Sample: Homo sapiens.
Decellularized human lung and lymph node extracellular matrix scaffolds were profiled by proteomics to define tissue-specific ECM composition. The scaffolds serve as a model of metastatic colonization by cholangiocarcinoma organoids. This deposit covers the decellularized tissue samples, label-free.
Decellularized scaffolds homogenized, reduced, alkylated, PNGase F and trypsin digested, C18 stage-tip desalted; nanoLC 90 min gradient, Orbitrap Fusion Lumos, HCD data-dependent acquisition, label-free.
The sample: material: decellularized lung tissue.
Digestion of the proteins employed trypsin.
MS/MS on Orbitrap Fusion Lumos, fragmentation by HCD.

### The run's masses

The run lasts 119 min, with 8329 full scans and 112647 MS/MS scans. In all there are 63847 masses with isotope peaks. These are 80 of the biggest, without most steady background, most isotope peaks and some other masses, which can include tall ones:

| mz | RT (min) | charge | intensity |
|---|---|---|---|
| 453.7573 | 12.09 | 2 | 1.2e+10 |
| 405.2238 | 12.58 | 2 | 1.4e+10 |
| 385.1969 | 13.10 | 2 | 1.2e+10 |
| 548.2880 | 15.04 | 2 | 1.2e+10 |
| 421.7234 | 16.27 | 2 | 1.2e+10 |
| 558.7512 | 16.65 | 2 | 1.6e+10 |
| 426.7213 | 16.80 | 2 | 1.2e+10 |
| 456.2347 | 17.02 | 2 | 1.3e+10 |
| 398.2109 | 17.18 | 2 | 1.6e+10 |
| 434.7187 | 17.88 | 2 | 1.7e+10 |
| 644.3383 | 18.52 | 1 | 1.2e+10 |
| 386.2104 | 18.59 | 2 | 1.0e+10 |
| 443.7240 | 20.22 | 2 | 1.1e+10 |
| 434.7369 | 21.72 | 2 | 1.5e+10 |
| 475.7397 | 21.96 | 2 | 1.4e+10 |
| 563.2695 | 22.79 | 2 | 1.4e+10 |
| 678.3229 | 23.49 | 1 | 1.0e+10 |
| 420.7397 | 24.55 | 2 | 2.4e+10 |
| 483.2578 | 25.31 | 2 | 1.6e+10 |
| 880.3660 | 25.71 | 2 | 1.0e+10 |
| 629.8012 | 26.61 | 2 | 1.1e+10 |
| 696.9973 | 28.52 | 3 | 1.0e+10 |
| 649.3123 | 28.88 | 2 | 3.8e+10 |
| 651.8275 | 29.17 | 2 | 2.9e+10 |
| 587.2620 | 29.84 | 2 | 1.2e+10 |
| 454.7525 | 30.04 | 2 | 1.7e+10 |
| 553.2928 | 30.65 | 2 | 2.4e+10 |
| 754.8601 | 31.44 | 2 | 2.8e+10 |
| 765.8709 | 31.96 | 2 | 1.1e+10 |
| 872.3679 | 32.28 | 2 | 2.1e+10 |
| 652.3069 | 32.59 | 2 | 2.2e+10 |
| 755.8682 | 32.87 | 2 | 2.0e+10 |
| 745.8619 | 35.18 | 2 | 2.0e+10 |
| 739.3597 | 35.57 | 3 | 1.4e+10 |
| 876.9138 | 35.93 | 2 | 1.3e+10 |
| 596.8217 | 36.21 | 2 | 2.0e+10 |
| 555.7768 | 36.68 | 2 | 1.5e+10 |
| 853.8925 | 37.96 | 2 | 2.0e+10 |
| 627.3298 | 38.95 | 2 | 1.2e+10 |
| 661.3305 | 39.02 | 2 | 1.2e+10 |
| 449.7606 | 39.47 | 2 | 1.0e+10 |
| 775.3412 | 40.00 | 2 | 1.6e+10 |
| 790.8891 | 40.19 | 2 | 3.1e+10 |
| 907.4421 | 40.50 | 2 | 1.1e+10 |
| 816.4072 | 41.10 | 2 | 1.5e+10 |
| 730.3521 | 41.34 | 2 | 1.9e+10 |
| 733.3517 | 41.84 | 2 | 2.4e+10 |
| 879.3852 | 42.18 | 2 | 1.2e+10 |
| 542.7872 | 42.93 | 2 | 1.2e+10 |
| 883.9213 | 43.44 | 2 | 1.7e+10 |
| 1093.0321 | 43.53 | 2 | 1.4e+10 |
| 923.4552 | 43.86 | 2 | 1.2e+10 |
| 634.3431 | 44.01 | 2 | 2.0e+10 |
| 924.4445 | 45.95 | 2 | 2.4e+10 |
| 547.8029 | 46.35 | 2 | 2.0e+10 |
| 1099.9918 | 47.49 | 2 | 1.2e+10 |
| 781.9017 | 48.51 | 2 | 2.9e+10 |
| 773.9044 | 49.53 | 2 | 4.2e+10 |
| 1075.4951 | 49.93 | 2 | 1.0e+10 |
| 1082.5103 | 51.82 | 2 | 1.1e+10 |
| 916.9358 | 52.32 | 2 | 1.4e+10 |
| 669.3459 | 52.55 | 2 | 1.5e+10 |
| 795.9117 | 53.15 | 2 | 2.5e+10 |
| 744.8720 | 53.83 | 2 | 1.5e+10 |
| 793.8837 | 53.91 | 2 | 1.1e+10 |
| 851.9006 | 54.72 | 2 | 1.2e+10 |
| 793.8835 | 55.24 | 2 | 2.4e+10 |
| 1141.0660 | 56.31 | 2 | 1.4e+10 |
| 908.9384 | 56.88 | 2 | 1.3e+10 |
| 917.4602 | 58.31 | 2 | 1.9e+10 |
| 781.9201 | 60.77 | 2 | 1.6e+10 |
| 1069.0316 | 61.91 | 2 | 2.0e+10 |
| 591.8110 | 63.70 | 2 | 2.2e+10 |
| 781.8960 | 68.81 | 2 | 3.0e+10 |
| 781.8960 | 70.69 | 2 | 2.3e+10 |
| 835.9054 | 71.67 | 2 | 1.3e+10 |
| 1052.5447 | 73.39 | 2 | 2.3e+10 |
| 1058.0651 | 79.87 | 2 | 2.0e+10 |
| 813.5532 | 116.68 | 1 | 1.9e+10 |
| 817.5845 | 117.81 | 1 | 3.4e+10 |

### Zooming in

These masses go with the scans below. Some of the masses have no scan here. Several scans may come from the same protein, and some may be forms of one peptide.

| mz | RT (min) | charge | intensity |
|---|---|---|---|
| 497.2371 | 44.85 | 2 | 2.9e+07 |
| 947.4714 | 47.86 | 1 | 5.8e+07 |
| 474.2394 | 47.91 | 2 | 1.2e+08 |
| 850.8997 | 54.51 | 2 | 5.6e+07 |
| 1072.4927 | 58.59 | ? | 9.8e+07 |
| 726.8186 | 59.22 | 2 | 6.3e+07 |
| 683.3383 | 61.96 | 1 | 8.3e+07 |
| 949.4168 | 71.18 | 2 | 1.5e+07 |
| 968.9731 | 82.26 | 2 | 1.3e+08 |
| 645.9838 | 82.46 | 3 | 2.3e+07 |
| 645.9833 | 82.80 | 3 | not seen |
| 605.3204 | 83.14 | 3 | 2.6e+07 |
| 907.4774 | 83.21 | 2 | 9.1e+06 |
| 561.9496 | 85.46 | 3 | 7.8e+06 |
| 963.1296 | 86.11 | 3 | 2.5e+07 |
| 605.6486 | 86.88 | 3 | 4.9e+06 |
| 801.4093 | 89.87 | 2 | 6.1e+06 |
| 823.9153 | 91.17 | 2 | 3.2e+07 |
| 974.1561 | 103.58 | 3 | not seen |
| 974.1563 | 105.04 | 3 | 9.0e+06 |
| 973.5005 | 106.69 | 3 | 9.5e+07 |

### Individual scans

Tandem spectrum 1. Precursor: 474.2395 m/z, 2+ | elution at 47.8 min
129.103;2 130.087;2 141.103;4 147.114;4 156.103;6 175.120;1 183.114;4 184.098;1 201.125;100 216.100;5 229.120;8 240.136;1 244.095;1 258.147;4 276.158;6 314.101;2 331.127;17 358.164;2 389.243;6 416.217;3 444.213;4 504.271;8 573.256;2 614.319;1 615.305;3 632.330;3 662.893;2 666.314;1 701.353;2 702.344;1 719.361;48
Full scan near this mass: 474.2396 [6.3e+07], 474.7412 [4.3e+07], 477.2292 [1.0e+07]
Matched peaks: y(1) 147.114, y(2) 276.158, y(3) 389.243, y(4) 504.271, y(5) 632.330, y(6) 719.361, b(2) 229.120, b(4) 444.213, y(1)-H2O 129.103, y(1)-NH3 130.087, y(2)-H2O 258.147, y(5)-H2O 614.319, y(5)-NH3 615.305, y(6)-H2O 701.353, a(2) 201.125, a(4) 416.217, SQ internal 216.100, QD internal 244.095, SQD internal 331.127, DLE internal 358.164
Peptide: N[+0.9840]ISQDLEK, probability 0.98

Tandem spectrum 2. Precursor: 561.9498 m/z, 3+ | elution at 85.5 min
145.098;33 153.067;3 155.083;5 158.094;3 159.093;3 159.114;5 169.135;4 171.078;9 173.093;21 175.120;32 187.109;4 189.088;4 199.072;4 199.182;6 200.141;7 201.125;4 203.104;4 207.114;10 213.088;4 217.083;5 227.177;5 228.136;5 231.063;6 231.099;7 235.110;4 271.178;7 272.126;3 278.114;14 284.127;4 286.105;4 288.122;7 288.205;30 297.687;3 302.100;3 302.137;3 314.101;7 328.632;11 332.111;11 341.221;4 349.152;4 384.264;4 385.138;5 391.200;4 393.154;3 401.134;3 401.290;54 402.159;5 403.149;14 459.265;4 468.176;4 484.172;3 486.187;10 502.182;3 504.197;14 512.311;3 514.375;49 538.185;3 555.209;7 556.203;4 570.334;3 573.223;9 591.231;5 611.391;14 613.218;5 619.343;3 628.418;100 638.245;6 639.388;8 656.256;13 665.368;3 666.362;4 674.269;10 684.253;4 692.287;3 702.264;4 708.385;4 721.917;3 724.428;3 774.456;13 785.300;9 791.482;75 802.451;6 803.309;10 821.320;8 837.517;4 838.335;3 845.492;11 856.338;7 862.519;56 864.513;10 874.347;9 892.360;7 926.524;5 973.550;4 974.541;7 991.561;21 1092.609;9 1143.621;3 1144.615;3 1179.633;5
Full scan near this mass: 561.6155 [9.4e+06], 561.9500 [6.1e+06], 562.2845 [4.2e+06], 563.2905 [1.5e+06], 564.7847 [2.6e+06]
Matched peaks: y(1) 175.120, y(2) 288.205, y(3) 401.290, y(4) 514.375, y(5) 628.418, y(6) 791.482, y(7) 862.519, y(8) 991.561, y(9) 1092.609, b(2) 173.093, b(3) 288.122, b(4) 403.149, b(5) 504.197, b(6) 591.231, b(8) 821.320, b(9) 892.360, y(1)-NH3 158.094, y(2)-NH3 271.178, y(3)-NH3 384.264, y(5)-NH3 611.391, y(6)-NH3 774.456, y(7)-NH3 845.492, y(8)-H2O 973.550, y(8)-NH3 974.541, b(2)-H2O 155.083, b(4)-H2O 385.138, b(5)-H2O 486.187, b(6)-H2O 573.223, b(7)-H2O 674.269, b(8)-H2O 803.309, b(9)-H2O 874.347, a(2) 145.098, TS-H2O internal 171.078, TS internal 189.088, DT-H2O internal 199.072, LL-CO internal 199.182, NL-CO internal 200.141, TE-CO internal 203.104, AY-CO internal 207.114, TE-H2O internal 213.088, DT internal 217.083, LL internal 227.177, NL internal 228.136, N[+0.9840]D internal 231.063, TE internal 231.099, AY internal 235.110, YN internal 278.114, TEA-H2O internal 284.127, AN[+0.9840]D internal 302.100, TEA internal 302.137, N[+0.9840]DT-H2O internal 314.101, N[+0.9840]DT internal 332.111, NLL internal 341.221, AYN internal 349.152, YNL internal 391.200
Peptide: TAN[+0.9840]DTSTEAYNLLLR via the M+1 peak, probability 0.90

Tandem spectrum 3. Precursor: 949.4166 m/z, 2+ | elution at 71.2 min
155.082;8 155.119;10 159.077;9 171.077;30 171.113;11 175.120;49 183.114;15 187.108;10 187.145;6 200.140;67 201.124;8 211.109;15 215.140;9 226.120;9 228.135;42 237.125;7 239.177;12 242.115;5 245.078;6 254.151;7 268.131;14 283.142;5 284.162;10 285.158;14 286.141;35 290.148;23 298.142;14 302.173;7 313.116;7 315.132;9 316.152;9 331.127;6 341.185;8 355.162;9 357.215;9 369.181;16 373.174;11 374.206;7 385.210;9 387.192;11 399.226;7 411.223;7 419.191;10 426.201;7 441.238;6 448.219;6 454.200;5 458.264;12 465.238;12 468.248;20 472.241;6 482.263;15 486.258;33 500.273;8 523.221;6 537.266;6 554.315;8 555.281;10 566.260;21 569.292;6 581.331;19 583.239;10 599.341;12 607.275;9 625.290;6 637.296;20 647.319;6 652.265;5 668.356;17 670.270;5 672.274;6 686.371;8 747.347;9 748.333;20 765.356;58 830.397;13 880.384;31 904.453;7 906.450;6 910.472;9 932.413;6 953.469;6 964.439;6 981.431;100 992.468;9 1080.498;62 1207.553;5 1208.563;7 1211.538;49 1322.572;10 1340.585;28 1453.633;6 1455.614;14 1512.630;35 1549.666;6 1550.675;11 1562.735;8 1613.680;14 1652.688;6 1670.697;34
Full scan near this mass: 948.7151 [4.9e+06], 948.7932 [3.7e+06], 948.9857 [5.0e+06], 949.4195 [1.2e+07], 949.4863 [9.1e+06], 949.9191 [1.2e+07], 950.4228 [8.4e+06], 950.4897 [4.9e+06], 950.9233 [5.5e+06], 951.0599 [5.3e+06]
Matched peaks: y(1) 175.120, y(2) 290.148, y(3) 419.191, y(4) 566.260, y(5) 637.296, y(6) 765.356, y(7) 880.384, y(8) 981.431, y(9) 1080.498, y(10) 1211.538, y(11) 1340.585, y(12) 1455.614, y(13) 1512.630, y(14) 1613.680, y(15) 1670.697, b(2) 228.135, b(3) 285.158, y(6)-H2O 747.347, y(6)-NH3 748.333, y(11)-H2O 1322.572, y(15)-H2O 1652.688, b(2)-NH3 211.109, b(3)-NH3 268.131, b(4)-NH3 369.181, b(5)-NH3 426.201, b(7)-NH3 670.270, a(2) 200.140, GT internal 159.077, LG internal 171.113, VT-H2O internal 183.114, VT internal 201.124, DE internal 245.078, VTD-H2O internal 298.142, DQA internal 315.132, VTD internal 316.152, GTGD internal 331.127
Peptide: NLGTGDEMVTDQAFEDR, probability 0.99

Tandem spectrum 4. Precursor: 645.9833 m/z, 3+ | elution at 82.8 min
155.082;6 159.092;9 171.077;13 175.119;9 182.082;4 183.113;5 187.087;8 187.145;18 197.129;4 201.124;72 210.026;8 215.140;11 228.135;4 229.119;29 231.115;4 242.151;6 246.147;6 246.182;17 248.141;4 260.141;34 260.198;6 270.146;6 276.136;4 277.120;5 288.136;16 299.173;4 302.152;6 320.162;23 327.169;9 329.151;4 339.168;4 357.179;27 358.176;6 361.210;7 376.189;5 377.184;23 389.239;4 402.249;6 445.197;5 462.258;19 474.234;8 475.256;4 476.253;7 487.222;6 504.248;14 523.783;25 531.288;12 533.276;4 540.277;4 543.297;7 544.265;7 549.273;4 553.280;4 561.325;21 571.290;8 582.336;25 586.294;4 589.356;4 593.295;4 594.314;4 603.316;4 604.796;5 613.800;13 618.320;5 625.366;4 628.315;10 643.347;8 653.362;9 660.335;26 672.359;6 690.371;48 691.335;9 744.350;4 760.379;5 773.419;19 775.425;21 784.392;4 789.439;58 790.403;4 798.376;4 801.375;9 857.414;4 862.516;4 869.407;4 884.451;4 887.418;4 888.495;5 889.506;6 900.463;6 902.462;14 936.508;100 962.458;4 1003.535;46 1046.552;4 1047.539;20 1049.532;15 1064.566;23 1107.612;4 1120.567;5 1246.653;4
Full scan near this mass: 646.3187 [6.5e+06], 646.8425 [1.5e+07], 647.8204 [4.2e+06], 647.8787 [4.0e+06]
Matched peaks: y(1) 175.119, y(3) 402.249, y(4) 531.288, y(5) 660.335, y(6) 773.419, y(7) 902.462, y(8) 1049.532, y(9) 1120.567, b(2) 215.140, b(9) 887.418, y(7)-H2O 884.451, b(2)-H2O 197.129, b(9)-H2O 869.407, a(2) 187.145
Peptide: TLAGEN[+0.9840]QTAFEIEELNR, probability 0.60; else TLAGENQ[+0.9840]TAFEIEELNR, probability 0.30

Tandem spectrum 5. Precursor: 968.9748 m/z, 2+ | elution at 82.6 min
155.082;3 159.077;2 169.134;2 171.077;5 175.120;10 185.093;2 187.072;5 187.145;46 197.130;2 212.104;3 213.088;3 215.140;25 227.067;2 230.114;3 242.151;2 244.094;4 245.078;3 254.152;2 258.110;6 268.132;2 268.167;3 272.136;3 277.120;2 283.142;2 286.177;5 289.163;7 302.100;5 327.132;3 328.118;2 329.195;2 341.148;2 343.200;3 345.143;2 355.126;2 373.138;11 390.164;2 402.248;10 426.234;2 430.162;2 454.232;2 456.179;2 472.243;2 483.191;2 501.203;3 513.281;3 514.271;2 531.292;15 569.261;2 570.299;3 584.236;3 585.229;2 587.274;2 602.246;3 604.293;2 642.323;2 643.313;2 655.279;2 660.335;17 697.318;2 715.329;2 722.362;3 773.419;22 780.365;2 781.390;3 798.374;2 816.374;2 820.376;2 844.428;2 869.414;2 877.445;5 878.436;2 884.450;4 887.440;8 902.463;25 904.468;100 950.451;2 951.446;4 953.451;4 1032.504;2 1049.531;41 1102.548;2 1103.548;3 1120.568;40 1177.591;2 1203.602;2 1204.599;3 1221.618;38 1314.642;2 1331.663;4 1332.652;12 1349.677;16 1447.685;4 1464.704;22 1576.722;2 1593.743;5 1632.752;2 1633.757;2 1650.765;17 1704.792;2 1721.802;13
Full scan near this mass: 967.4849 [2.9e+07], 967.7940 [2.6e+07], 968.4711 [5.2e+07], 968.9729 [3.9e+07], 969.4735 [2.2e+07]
Matched peaks: y(1) 175.120, y(2) 289.163, y(3) 402.248, y(4) 531.292, y(5) 660.335, y(6) 773.419, y(7) 902.463, y(8) 1049.531, y(9) 1120.568, y(10) 1221.618, y(11) 1349.677, y(12) 1464.704, y(13) 1593.743, y(14) 1650.765, y(15) 1721.802, b(2) 215.140, b(3) 286.177, b(4) 343.200, b(5) 472.243, b(6) 587.274, b(7) 715.329, b(8) 816.374, y(2)-NH3 272.136, y(4)-H2O 513.281, y(5)-H2O 642.323, y(5)-NH3 643.313, y(7)-H2O 884.450, y(8)-NH3 1032.504, y(9)-H2O 1102.548, y(9)-NH3 1103.548, y(10)-H2O 1203.602, y(10)-NH3 1204.599, y(11)-H2O 1331.663, y(11)-NH3 1332.652, y(12)-NH3 1447.685, y(13)-NH3 1576.722, y(14)-H2O 1632.752, y(15)-NH3 1704.792, b(2)-H2O 197.130, b(3)-H2O 268.167, b(5)-H2O 454.232, b(6)-H2O 569.261, b(7)-H2O 697.318, b(8)-H2O 798.374, a(2) 187.145, GE-CO internal 159.077, GE internal 187.072, QT-H2O internal 212.104, EN[+0.9840]-H2O internal 227.067, QT internal 230.114, LAG internal 242.151, N[+0.9840]Q internal 244.094, EN[+0.9840] internal 245.078, AGE internal 258.110, FE internal 277.120, GEN[+0.9840] internal 302.100, N[+0.9840]QT-H2O internal 327.132, N[+0.9840]QT internal 345.143, EN[+0.9840]Q-H2O internal 355.126, EN[+0.9840]Q internal 373.138, GEN[+0.9840]Q internal 430.162, y(14)-H2O M+1 1633.757
Peptide: TLAGEN[+0.9840]QTAFEIEELNR via the M+1 peak, probability 0.90

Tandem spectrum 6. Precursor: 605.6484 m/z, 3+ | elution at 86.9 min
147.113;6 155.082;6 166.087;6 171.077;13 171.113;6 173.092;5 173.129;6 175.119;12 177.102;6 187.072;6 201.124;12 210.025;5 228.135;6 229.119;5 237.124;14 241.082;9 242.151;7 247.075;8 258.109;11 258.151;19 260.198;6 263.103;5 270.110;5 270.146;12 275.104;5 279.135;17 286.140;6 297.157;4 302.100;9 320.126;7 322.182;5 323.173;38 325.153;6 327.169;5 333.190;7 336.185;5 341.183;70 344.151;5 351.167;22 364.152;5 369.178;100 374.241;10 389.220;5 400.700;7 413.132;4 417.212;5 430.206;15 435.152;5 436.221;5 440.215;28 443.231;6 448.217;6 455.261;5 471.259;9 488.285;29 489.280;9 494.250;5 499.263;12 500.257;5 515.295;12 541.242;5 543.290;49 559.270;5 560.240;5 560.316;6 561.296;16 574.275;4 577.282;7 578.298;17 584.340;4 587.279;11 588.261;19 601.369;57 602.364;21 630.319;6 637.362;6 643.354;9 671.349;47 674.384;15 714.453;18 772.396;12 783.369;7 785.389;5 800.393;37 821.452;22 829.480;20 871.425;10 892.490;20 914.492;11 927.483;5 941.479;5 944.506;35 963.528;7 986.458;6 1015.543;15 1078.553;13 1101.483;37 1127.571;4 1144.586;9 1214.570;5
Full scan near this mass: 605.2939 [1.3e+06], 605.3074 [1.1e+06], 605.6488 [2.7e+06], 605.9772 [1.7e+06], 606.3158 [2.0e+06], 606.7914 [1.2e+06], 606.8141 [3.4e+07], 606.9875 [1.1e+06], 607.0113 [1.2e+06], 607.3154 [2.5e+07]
Matched peaks: y(1) 147.113, y(2) 260.198, y(3) 374.241, y(4) 488.285, y(5) 601.369, y(6) 714.453, y(7) 829.480, y(8) 944.506, y(9) 1015.543, y(10) 1144.586, b(4) 430.206, b(5) 543.290, b(6) 671.349, b(7) 800.393, b(7) 2+ 400.700, b(8) 871.425, b(8) 2+ 436.221, b(9) 986.458, b(10) 1101.483, b(11) 1214.570, y(4)-NH3 471.259, y(5)-NH3 584.340, y(8)-NH3 927.483, y(10)-NH3 1127.571, b(7)-NH3 783.369, a(5) 515.295, a(6) 643.354, a(7) 772.396, AN[+0.9840]D internal 302.100, ILNN internal 455.261
Peptide: GRDTLQEAN[+0.9840]DILNNLK, probability 0.99

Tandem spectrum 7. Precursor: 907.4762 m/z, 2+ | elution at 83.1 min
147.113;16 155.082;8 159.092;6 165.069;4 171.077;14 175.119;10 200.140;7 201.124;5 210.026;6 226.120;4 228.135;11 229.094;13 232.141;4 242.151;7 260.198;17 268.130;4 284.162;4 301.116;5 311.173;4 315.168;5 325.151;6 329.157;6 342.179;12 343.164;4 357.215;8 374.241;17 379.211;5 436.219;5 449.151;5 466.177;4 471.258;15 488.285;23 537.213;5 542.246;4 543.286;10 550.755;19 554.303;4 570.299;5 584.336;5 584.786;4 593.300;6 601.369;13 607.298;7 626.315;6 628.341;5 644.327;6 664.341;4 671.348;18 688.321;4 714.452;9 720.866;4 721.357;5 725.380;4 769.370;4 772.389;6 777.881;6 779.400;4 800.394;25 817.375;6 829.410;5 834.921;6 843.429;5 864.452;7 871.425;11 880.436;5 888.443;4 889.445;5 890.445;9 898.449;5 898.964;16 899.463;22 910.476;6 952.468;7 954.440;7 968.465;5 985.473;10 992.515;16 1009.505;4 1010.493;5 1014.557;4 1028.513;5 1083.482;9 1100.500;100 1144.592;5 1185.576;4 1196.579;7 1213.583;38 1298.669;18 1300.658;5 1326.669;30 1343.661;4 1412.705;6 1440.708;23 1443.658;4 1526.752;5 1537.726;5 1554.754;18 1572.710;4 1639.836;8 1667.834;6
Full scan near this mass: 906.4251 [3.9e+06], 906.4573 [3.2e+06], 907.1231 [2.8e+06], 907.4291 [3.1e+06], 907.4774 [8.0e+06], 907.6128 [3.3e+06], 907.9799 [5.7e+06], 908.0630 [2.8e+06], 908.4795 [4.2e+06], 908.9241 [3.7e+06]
Relative to scan 6, this peptide measures about 0.99 Da lighter. The peaks in common include that scan's b(8), b(8) 2+, y(1), y(2), y(3), y(4), y(5) and y(6). Moved by the same mass: that scan's b(9) to 985.473, b(10) to 1100.500, b(11) to 1213.583, y(9) to 1014.557.
Matched peaks: y(1) 147.113, y(2) 260.198, y(3) 374.241, y(4) 488.285, y(5) 601.369, y(6) 714.452, y(9) 1014.557, b(3) 329.157, b(5) 543.286, b(6) 671.348, b(7) 800.394, b(8) 871.425, b(8) 2+ 436.219, b(9) 985.473, b(10) 1100.500, b(10) 2+ 550.755, b(11) 1213.583, b(11) 2+ 607.298, b(12) 1326.669, b(13) 1440.708, b(13) 2+ 720.866, b(14) 1554.754, b(14) 2+ 777.881, b(15) 1667.834, y(3)-NH3 357.215, y(4)-NH3 471.258, y(5)-NH3 584.336, b(10)-NH3 1083.482, b(10)-NH3 2+ 542.246, b(14)-NH3 1537.726, b(14)-NH3 2+ 769.370, a(8) 843.429, a(12) 1298.669, a(14) 1526.752, a(15) 1639.836, precursor-NH3 2+ 898.964, LN-CO internal 200.140, LN internal 228.135, NN internal 229.094, LQ internal 242.151, AND internal 301.116, LNN internal 342.179, NDI internal 343.164, precursor-NH3 2+ M+1 899.463
Peptide: GRDTLQEANDILNNLK, probability 0.99

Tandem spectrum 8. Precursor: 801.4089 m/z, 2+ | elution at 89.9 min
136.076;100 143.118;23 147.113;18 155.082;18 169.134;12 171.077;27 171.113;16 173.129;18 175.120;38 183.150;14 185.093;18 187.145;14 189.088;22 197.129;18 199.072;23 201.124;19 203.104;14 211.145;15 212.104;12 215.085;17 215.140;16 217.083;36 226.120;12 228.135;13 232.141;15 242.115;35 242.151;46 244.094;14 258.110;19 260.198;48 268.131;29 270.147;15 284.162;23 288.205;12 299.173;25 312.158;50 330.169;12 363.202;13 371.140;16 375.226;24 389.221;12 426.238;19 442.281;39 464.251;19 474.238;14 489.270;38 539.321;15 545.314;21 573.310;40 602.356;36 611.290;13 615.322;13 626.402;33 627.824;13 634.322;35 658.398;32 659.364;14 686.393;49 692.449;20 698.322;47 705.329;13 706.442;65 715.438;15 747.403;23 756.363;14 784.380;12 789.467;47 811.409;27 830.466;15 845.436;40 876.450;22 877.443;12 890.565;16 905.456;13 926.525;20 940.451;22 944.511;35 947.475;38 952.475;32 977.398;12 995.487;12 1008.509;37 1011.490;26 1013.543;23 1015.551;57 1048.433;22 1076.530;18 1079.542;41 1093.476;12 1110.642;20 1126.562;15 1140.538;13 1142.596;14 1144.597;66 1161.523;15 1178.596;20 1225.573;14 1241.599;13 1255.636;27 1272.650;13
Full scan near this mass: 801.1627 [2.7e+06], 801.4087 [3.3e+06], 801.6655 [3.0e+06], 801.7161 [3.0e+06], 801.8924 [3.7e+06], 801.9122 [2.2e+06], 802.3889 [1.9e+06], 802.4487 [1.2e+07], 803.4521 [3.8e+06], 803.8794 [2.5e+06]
Relative to scan 6, the neutral mass is about 213.12 Da lighter. Shared peaks include scan 6's y(1), y(2), y(8), y(9) and y(10). Moved by the same mass: that scan's b(4) to 217.083 (b(2) here), b(5) to 330.169 (b(3) here).
Matched peaks: y(1) 147.113, y(2) 260.198, y(3) 375.226, y(4) 489.270, y(5) 602.356, y(6) 715.438, y(7) 830.466, y(8) 944.511, y(9) 1015.551, y(10) 1144.597, y(11) 1272.650, b(2) 217.083, b(3) 330.169, y(8)-NH3 2+ 464.251, y(11)-NH3 1255.636, y(11)-H2O 2+ 627.824, b(2)-H2O 199.072, b(3)-H2O 312.158, a(2) 189.088
Peptide: DTLQEANDILNN[+0.9840]LK, probability 0.98

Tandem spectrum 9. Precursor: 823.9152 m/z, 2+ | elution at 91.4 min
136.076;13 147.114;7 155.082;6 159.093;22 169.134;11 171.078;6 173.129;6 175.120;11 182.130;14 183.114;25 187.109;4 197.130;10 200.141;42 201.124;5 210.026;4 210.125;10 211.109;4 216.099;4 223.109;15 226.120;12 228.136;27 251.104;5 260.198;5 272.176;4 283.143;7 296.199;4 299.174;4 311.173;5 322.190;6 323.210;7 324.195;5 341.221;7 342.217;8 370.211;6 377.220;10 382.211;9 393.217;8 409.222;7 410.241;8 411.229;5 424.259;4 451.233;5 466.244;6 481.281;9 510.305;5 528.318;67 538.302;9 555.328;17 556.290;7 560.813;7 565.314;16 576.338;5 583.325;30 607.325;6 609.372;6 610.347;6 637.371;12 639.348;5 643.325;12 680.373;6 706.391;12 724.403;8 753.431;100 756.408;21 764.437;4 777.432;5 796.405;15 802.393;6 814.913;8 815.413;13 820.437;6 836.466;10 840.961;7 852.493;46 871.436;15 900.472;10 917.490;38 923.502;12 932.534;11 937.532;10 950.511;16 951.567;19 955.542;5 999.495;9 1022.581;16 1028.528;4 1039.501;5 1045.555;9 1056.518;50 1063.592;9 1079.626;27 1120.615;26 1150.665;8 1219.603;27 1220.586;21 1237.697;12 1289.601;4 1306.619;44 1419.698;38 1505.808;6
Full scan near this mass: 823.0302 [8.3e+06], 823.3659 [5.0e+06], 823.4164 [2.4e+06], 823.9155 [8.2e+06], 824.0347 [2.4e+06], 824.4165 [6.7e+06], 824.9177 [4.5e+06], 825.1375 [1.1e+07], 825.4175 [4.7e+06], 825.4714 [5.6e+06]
Matched peaks: y(1) 175.120, y(2) 322.190, y(3) 409.222, y(4) 556.290, y(5) 643.325, y(6) 756.408, y(7) 871.436, y(8) 999.495, y(9) 1056.518, y(11) 1306.619, y(12) 1419.698, b(2) 228.136, b(3) 341.221, b(2)-H2O 210.125, b(2)-NH3 211.109, b(3)-H2O 323.210, b(3)-NH3 324.195, b(4)-H2O 410.241, b(4)-NH3 411.229, a(2) 200.141, precursor-H2O 2+ 814.913, Imm-Y 136.076, precursor-H2O 2+ M+1 815.413
Peptide: QVLSYGQN[+0.9840]LSFSFR, probability 0.99

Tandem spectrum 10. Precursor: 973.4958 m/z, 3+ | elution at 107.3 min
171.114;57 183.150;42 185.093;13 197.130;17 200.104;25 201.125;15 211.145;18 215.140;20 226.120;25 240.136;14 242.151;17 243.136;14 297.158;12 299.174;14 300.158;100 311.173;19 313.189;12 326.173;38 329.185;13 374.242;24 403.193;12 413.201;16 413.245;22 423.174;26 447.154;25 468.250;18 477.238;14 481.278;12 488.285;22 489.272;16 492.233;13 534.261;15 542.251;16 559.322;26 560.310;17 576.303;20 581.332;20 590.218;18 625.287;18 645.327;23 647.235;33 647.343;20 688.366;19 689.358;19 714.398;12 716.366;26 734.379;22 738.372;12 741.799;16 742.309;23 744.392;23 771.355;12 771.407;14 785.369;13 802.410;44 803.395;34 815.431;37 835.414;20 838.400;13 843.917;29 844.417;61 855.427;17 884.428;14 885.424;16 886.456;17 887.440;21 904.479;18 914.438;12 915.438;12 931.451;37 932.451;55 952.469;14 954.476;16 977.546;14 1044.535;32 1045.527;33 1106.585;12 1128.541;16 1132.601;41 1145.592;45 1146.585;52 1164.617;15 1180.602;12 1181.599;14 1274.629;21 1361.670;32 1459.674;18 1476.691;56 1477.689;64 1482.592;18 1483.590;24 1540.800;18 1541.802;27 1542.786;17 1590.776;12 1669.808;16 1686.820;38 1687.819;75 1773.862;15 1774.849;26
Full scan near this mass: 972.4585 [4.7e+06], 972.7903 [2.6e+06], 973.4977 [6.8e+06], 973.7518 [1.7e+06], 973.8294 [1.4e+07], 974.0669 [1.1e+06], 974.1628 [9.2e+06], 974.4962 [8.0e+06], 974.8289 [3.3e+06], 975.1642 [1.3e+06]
Matched peaks: y(3) 374.242, y(4) 488.285, y(5) 559.322, y(6) 688.366, y(7) 802.410, y(8) 931.451, y(9) 1044.535, y(10) 1145.592, y(11) 1274.629, y(12) 1361.670, y(13) 1476.691, y(15) 1686.820, y(15) 2+ 843.917, y(16) 2+ 887.440, b(2) 171.114, b(3) 300.158, b(4) 413.245, b(5) 576.303, b(6) 647.343, b(7) 734.379, b(9) 904.479, y(13)-NH3 1459.674, y(15)-NH3 1669.808, b(7)-H2O 716.366, b(8)-H2O 815.431, b(15)-NH3 1540.800, VAQ internal 299.174, QLS-H2O internal 311.173, AQL internal 313.189, PLD internal 326.173, QLS internal 329.185, EIYA internal 477.238, PLDSE internal 542.251, y(13) M+1 1477.689, b(15)-NH3 M+1 1541.802, y(15) M+1 1687.819
Peptide: AVEIYASVAQLSPLDSETLENEANNIK, probability 0.99

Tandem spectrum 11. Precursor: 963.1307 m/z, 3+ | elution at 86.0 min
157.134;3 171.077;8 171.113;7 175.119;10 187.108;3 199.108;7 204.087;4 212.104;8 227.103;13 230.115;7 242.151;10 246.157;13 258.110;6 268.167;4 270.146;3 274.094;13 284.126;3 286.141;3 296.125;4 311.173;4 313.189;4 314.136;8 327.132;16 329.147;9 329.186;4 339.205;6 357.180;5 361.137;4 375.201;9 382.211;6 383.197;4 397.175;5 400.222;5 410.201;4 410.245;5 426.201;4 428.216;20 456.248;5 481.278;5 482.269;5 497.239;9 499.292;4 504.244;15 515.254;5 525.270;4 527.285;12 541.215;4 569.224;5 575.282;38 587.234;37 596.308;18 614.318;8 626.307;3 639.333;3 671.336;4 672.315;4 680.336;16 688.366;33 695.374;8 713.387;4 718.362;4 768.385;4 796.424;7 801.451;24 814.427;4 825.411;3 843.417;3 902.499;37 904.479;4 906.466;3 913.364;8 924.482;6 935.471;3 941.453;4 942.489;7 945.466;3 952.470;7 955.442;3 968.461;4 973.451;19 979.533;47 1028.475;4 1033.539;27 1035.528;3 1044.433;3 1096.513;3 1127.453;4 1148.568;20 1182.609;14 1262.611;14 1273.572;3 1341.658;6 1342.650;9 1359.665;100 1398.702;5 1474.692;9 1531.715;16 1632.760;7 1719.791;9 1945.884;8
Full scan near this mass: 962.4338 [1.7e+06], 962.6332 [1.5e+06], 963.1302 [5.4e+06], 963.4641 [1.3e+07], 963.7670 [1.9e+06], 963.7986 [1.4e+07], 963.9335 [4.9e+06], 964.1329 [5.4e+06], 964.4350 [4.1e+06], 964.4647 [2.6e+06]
Matched peaks: y(1) 175.119, y(2) 246.157, y(3) 375.201, y(4) 504.244, y(5) 575.282, y(6) 688.366, y(7) 801.451, y(8) 902.499, y(9) 1033.539, y(10) 1148.568, y(11) 1262.611, y(12) 1359.665, y(12) 2+ 680.336, y(13) 1474.692, y(14) 1531.715, y(15) 1632.760, y(16) 1719.791, y(18) 1945.884, y(18) 2+ 973.451, b(2) 171.113, b(3) 242.151, b(4) 313.189, b(5) 428.216, b(6) 527.285, b(7) 614.318, b(8) 713.387, b(9) 814.427, b(10) 942.489, y(6)-NH3 671.336, y(12)-H2O 1341.658, y(19)-H2O 2+ 1028.475, b(7)-H2O 596.308, b(8)-H2O 695.374, b(9)-H2O 796.424, b(10)-H2O 924.482, a(5) 400.222, a(6) 499.292, VS internal 187.108, PE-CO internal 199.108, PN internal 212.104, PE internal 227.103, TQ internal 230.115, AAN[+0.9840] internal 258.110, AN[+0.9840]V internal 286.141, PES-H2O internal 296.125, VTQ-H2O internal 311.173, PES internal 314.136, DPN internal 327.132, AAAN[+0.9840] internal 329.147, VTQ internal 329.186, AAN[+0.9840]V internal 357.180, STGD internal 361.137, PESTGD internal 587.234, y(12)-H2O M+1 1342.650
Peptide: VAAAN[+0.9840]VSVTQPESTGDPNN[+0.9840]MTLLAEEAR, probability 0.98

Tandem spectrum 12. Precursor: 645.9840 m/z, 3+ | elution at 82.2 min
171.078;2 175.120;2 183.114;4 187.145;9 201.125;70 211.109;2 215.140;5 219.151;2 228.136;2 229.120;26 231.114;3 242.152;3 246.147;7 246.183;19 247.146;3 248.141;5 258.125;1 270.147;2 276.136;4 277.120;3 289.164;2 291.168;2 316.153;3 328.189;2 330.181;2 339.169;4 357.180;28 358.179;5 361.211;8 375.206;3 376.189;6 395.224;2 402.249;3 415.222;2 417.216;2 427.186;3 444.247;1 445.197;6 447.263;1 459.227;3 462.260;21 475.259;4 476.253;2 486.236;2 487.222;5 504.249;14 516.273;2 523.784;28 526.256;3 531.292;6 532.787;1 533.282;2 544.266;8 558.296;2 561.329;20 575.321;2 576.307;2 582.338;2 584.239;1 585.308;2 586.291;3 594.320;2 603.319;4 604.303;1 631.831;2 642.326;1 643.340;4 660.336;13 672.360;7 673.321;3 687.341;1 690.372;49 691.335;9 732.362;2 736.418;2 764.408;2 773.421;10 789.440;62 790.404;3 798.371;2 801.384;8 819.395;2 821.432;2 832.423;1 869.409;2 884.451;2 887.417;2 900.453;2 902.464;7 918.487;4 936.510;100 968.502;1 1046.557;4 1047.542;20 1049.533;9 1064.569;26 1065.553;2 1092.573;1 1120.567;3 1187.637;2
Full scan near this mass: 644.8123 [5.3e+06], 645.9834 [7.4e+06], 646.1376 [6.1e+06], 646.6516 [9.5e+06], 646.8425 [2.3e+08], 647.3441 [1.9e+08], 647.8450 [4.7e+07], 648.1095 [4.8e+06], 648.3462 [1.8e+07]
Matched peaks: y(1) 175.120, y(2) 289.164, y(3) 402.249, y(4) 531.292, y(5) 660.336, y(6) 773.421, y(7) 902.464, y(8) 1049.533, y(9) 1120.567, b(2) 215.140, b(6) 586.291, b(9) 887.417, y(5)-H2O 642.326, y(7)-H2O 884.451, b(8)-H2O 798.371, b(9)-H2O 869.409, a(2) 187.145, a(6) 558.296
Peptide: TLAGENQ[+0.9840]TAFEIEELNR, probability 0.55; else TLAGEN[+0.9840]QTAFEIEELNR, probability 0.35
The site of the modification is ambiguous.

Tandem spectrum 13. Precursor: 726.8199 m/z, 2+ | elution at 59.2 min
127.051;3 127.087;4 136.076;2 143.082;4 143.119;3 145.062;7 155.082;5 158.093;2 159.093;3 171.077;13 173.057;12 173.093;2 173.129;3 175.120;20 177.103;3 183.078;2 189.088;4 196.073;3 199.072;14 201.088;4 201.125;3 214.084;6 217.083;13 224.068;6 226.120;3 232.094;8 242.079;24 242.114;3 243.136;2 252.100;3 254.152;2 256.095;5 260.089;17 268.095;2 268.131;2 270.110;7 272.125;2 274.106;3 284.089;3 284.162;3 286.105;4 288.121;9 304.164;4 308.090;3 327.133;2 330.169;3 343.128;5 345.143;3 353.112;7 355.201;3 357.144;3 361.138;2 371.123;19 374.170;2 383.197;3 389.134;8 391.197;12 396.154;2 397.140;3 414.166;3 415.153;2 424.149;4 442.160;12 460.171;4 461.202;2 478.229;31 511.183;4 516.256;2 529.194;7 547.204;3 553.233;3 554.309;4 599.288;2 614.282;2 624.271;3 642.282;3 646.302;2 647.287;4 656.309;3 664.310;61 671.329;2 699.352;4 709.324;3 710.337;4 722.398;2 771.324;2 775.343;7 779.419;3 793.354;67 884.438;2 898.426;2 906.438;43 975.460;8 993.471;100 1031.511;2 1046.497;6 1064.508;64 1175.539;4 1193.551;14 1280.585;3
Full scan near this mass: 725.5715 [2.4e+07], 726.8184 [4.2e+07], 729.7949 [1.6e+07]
Matched peaks: y(1) 175.120, y(2) 304.164, y(3) 391.197, y(4) 478.229, y(5) 664.310, y(6) 793.354, y(7) 906.438, y(8) 993.471, y(9) 1064.508, y(10) 1193.551, y(11) 1280.585, b(2) 173.057, b(3) 260.089, b(4) 389.134, b(5) 460.171, b(6) 547.204, y(1)-NH3 158.093, y(3)-NH3 374.170, y(4)-NH3 461.202, y(5)-H2O 646.302, y(5)-NH3 647.287, y(6)-H2O 775.343, y(8)-H2O 975.460, y(9)-H2O 1046.497, y(10)-H2O 1175.539, b(3)-H2O 242.079, b(4)-H2O 371.123, b(5)-H2O 442.160, b(6)-H2O 529.194, b(7)-H2O 642.282, b(8)-H2O 771.324, a(2) 145.062, a(3) 232.094, a(4) 361.138, EA-CO internal 173.093, SL-CO internal 173.129, EA-H2O internal 183.078, SE-CO internal 189.088, SE-H2O internal 199.072, EA internal 201.088, SL internal 201.125, SE internal 217.083, LE internal 243.136, GSE-H2O internal 256.095, SEA-H2O internal 270.110, GSE internal 274.106, SEA internal 288.121, SLE internal 330.169, GSEA internal 345.143, Imm-W 159.093
Peptide: DGSEASLEWSSER, probability 0.99

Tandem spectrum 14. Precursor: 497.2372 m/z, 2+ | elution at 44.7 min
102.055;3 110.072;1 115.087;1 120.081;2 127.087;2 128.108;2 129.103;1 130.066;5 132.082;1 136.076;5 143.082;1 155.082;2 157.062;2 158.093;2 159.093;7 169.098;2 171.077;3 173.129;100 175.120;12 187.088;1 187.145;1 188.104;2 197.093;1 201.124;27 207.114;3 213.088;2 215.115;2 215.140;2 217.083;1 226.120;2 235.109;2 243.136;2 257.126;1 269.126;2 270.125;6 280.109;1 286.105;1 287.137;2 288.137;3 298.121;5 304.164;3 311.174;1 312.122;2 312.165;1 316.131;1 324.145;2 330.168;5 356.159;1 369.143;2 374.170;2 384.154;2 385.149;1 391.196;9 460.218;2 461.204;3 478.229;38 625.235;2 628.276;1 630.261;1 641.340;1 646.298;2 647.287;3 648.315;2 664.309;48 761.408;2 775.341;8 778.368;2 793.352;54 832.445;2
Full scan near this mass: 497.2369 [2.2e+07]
Relative to scan 13, this peptide measures about 459.17 Da lighter. Recurring here: scan 13's y(1), y(2), y(3), y(4), y(5) and y(6).
Matched peaks: y(1) 175.120, y(2) 304.164, y(3) 391.196, y(4) 478.229, y(5) 664.309, y(6) 793.352, b(2) 201.124, b(3) 330.168, y(1)-NH3 158.093, y(2)-NH3 287.137, y(3)-NH3 374.170, y(4)-H2O 460.218, y(4)-NH3 461.204, y(5)-H2O 646.298, y(5)-NH3 647.287, y(5)-NH3 2+ 324.145, y(6)-H2O 775.341, a(2) 173.129, LE-CO internal 215.140, SE internal 217.083, LE internal 243.136, EW-CO internal 288.137, EW-H2O internal 298.121, EW internal 316.131, Imm-E 102.055, Imm-W 159.093
Peptide: SLEWSSER, probability 0.99

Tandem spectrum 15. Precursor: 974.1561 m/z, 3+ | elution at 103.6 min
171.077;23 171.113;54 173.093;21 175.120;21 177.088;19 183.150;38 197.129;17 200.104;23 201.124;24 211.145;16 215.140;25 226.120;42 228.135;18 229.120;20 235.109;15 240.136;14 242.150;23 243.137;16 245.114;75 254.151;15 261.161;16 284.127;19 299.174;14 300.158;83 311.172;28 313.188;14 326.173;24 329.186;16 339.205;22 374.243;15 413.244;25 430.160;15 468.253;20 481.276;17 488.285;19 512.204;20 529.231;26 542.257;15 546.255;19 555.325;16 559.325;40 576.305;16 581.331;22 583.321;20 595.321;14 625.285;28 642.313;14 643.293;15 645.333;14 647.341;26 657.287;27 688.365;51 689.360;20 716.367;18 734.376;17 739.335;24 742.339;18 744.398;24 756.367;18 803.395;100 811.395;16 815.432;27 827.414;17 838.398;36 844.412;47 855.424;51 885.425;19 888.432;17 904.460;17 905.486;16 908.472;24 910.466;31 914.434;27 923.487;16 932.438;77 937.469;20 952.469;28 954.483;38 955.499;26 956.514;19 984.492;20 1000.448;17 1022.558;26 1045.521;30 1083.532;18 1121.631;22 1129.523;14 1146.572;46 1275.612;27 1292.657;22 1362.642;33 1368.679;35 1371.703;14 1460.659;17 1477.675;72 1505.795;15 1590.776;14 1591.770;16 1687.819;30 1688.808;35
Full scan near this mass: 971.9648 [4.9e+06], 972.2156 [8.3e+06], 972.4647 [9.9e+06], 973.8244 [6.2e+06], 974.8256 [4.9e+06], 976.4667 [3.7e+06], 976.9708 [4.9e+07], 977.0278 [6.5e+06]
Matched peaks: y(3) 374.243, y(4) 488.285, y(5) 559.325, y(6) 688.365, y(7) 803.395, y(8) 932.438, y(9) 1045.521, y(10) 1146.572, y(11) 1275.612, y(12) 1362.642, y(13) 1477.675, y(13) 2+ 739.335, y(14) 1590.776, y(15) 1687.819, y(15) 2+ 844.412, b(2) 171.113, b(3) 300.158, b(4) 413.244, b(5) 576.305, b(6) 647.341, b(7) 734.376, y(8)-H2O 914.434, y(13)-NH3 1460.659, b(7)-H2O 716.367, b(8)-H2O 815.432, VAQ internal 299.174, QLS-H2O internal 311.172, AQL internal 313.188, PLD internal 326.173, QLS internal 329.186, N[+0.9840]EAN internal 430.160, PLDSET internal 643.293, y(14) M+1 1591.770
Peptide: AVEIYASVAQLSPLDSETLEN[+0.9840]EANNIK via the M+1 peak, probability 0.85; else other, probability 0.15

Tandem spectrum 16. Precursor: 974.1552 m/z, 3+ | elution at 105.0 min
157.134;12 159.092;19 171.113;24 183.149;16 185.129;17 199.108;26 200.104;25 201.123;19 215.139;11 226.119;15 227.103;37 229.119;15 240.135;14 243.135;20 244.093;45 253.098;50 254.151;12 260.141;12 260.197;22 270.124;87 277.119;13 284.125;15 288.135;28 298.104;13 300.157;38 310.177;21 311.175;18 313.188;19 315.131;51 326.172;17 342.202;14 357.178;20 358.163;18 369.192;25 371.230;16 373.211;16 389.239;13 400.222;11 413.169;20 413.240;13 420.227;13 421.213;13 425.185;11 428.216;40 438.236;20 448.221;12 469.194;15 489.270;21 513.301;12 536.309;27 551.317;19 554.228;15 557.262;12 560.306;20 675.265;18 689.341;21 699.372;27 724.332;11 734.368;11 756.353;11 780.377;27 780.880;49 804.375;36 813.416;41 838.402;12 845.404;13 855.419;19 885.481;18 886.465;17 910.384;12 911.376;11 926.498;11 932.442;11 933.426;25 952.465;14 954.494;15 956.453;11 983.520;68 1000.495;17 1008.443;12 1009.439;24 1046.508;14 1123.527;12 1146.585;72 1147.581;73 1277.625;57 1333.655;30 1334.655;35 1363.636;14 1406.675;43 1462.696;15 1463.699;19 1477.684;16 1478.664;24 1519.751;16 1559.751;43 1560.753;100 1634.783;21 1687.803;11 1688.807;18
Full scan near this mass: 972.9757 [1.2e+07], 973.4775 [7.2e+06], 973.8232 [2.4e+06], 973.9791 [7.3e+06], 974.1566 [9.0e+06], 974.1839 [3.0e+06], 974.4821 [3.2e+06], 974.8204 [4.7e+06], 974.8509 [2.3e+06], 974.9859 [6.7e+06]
Relative to scan 10, this peptide measures about 1.98 Da heavier. Recurring here: scan 10's b(2), b(3), b(4) and b(7). Moved by the same mass: that scan's y(7) to 804.375, y(8) to 933.426, y(9) to 1046.508, y(12) to 1363.636, y(13) to 1478.664.
Matched peaks: y(2) 260.197, y(4) 489.270, y(5) 560.306, y(6) 689.341, y(7) 804.375, y(8) 933.426, y(9) 1046.508, y(12) 1363.636, y(13) 1478.664, y(15) 1688.807, b(2) 171.113, b(3) 300.157, b(4) 413.240, b(7) 734.368, b(9)-H2O 886.465
Peptide: AVEIYASVAQLSPLDSETLEN[+0.9840]EANN[+0.9840]IK, probability 0.60; else AVEIYASVAQLSPLDSETLEN[+0.9840]EAN[+0.9840]NIK, probability 0.25
The site of the modification is ambiguous.

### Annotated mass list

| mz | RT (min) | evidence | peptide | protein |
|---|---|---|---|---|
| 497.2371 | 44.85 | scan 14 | SLEWSSER | LAMC1 |
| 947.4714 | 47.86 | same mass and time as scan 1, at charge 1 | N[+0.9840]ISQDLEK | LAMC1 |
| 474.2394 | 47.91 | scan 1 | N[+0.9840]ISQDLEK | LAMC1 |
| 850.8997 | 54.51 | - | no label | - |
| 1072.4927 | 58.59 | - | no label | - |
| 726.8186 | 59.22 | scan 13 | DGSEASLEWSSER | LAMC1 |
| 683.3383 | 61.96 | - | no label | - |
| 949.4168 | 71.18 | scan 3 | NLGTGDEMVTDQAFEDR | LAMC1 |
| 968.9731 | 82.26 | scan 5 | TLAGEN[+0.9840]QTAFEIEELNR via the M+1 peak | LAMC1 |
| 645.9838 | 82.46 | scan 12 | TLAGENQ[+0.9840]TAFEIEELNR (site uncertain) | LAMC1 |
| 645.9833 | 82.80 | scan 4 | TLAGEN[+0.9840]QTAFEIEELNR (uncertain) | LAMC1 |
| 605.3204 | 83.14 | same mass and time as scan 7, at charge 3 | GRDTLQEANDILNNLK | LAMC1 |
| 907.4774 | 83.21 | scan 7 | GRDTLQEANDILNNLK | LAMC1 |
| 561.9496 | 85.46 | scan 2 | TAN[+0.9840]DTSTEAYNLLLR via the M+1 peak | LAMC1 |
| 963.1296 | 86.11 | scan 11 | VAAAN[+0.9840]VSVTQPESTGDPNN[+0.9840]MTLLAEEAR | LAMC1 |
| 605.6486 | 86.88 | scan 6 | GRDTLQEAN[+0.9840]DILNNLK | LAMC1 |
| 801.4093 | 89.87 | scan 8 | DTLQEANDILNN[+0.9840]LK | LAMC1 |
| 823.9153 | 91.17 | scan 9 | QVLSYGQN[+0.9840]LSFSFR | LAMC1 |
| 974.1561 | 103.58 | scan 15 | AVEIYASVAQLSPLDSETLEN[+0.9840]EANNIK via the M+1 peak | LAMC1 |
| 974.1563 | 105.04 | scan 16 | AVEIYASVAQLSPLDSETLEN[+0.9840]EANN[+0.9840]IK (site uncertain) | LAMC1 |
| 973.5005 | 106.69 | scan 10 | AVEIYASVAQLSPLDSETLENEANNIK | LAMC1 |

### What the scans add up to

- Scans 1, 2, 3, 4, 5, 6, 7, 8, 9, 10, 11, 12, 13, 14, 15 and 16: 11 peptides of Laminin subunit gamma-1 (LAMC1, P11047). These scans cover residues 532-544, 569-582, 1058-1074, 1157-1184, 1203-1234, 1241-1248, 1264-1290 and 1356-1371 of its 1609 residues.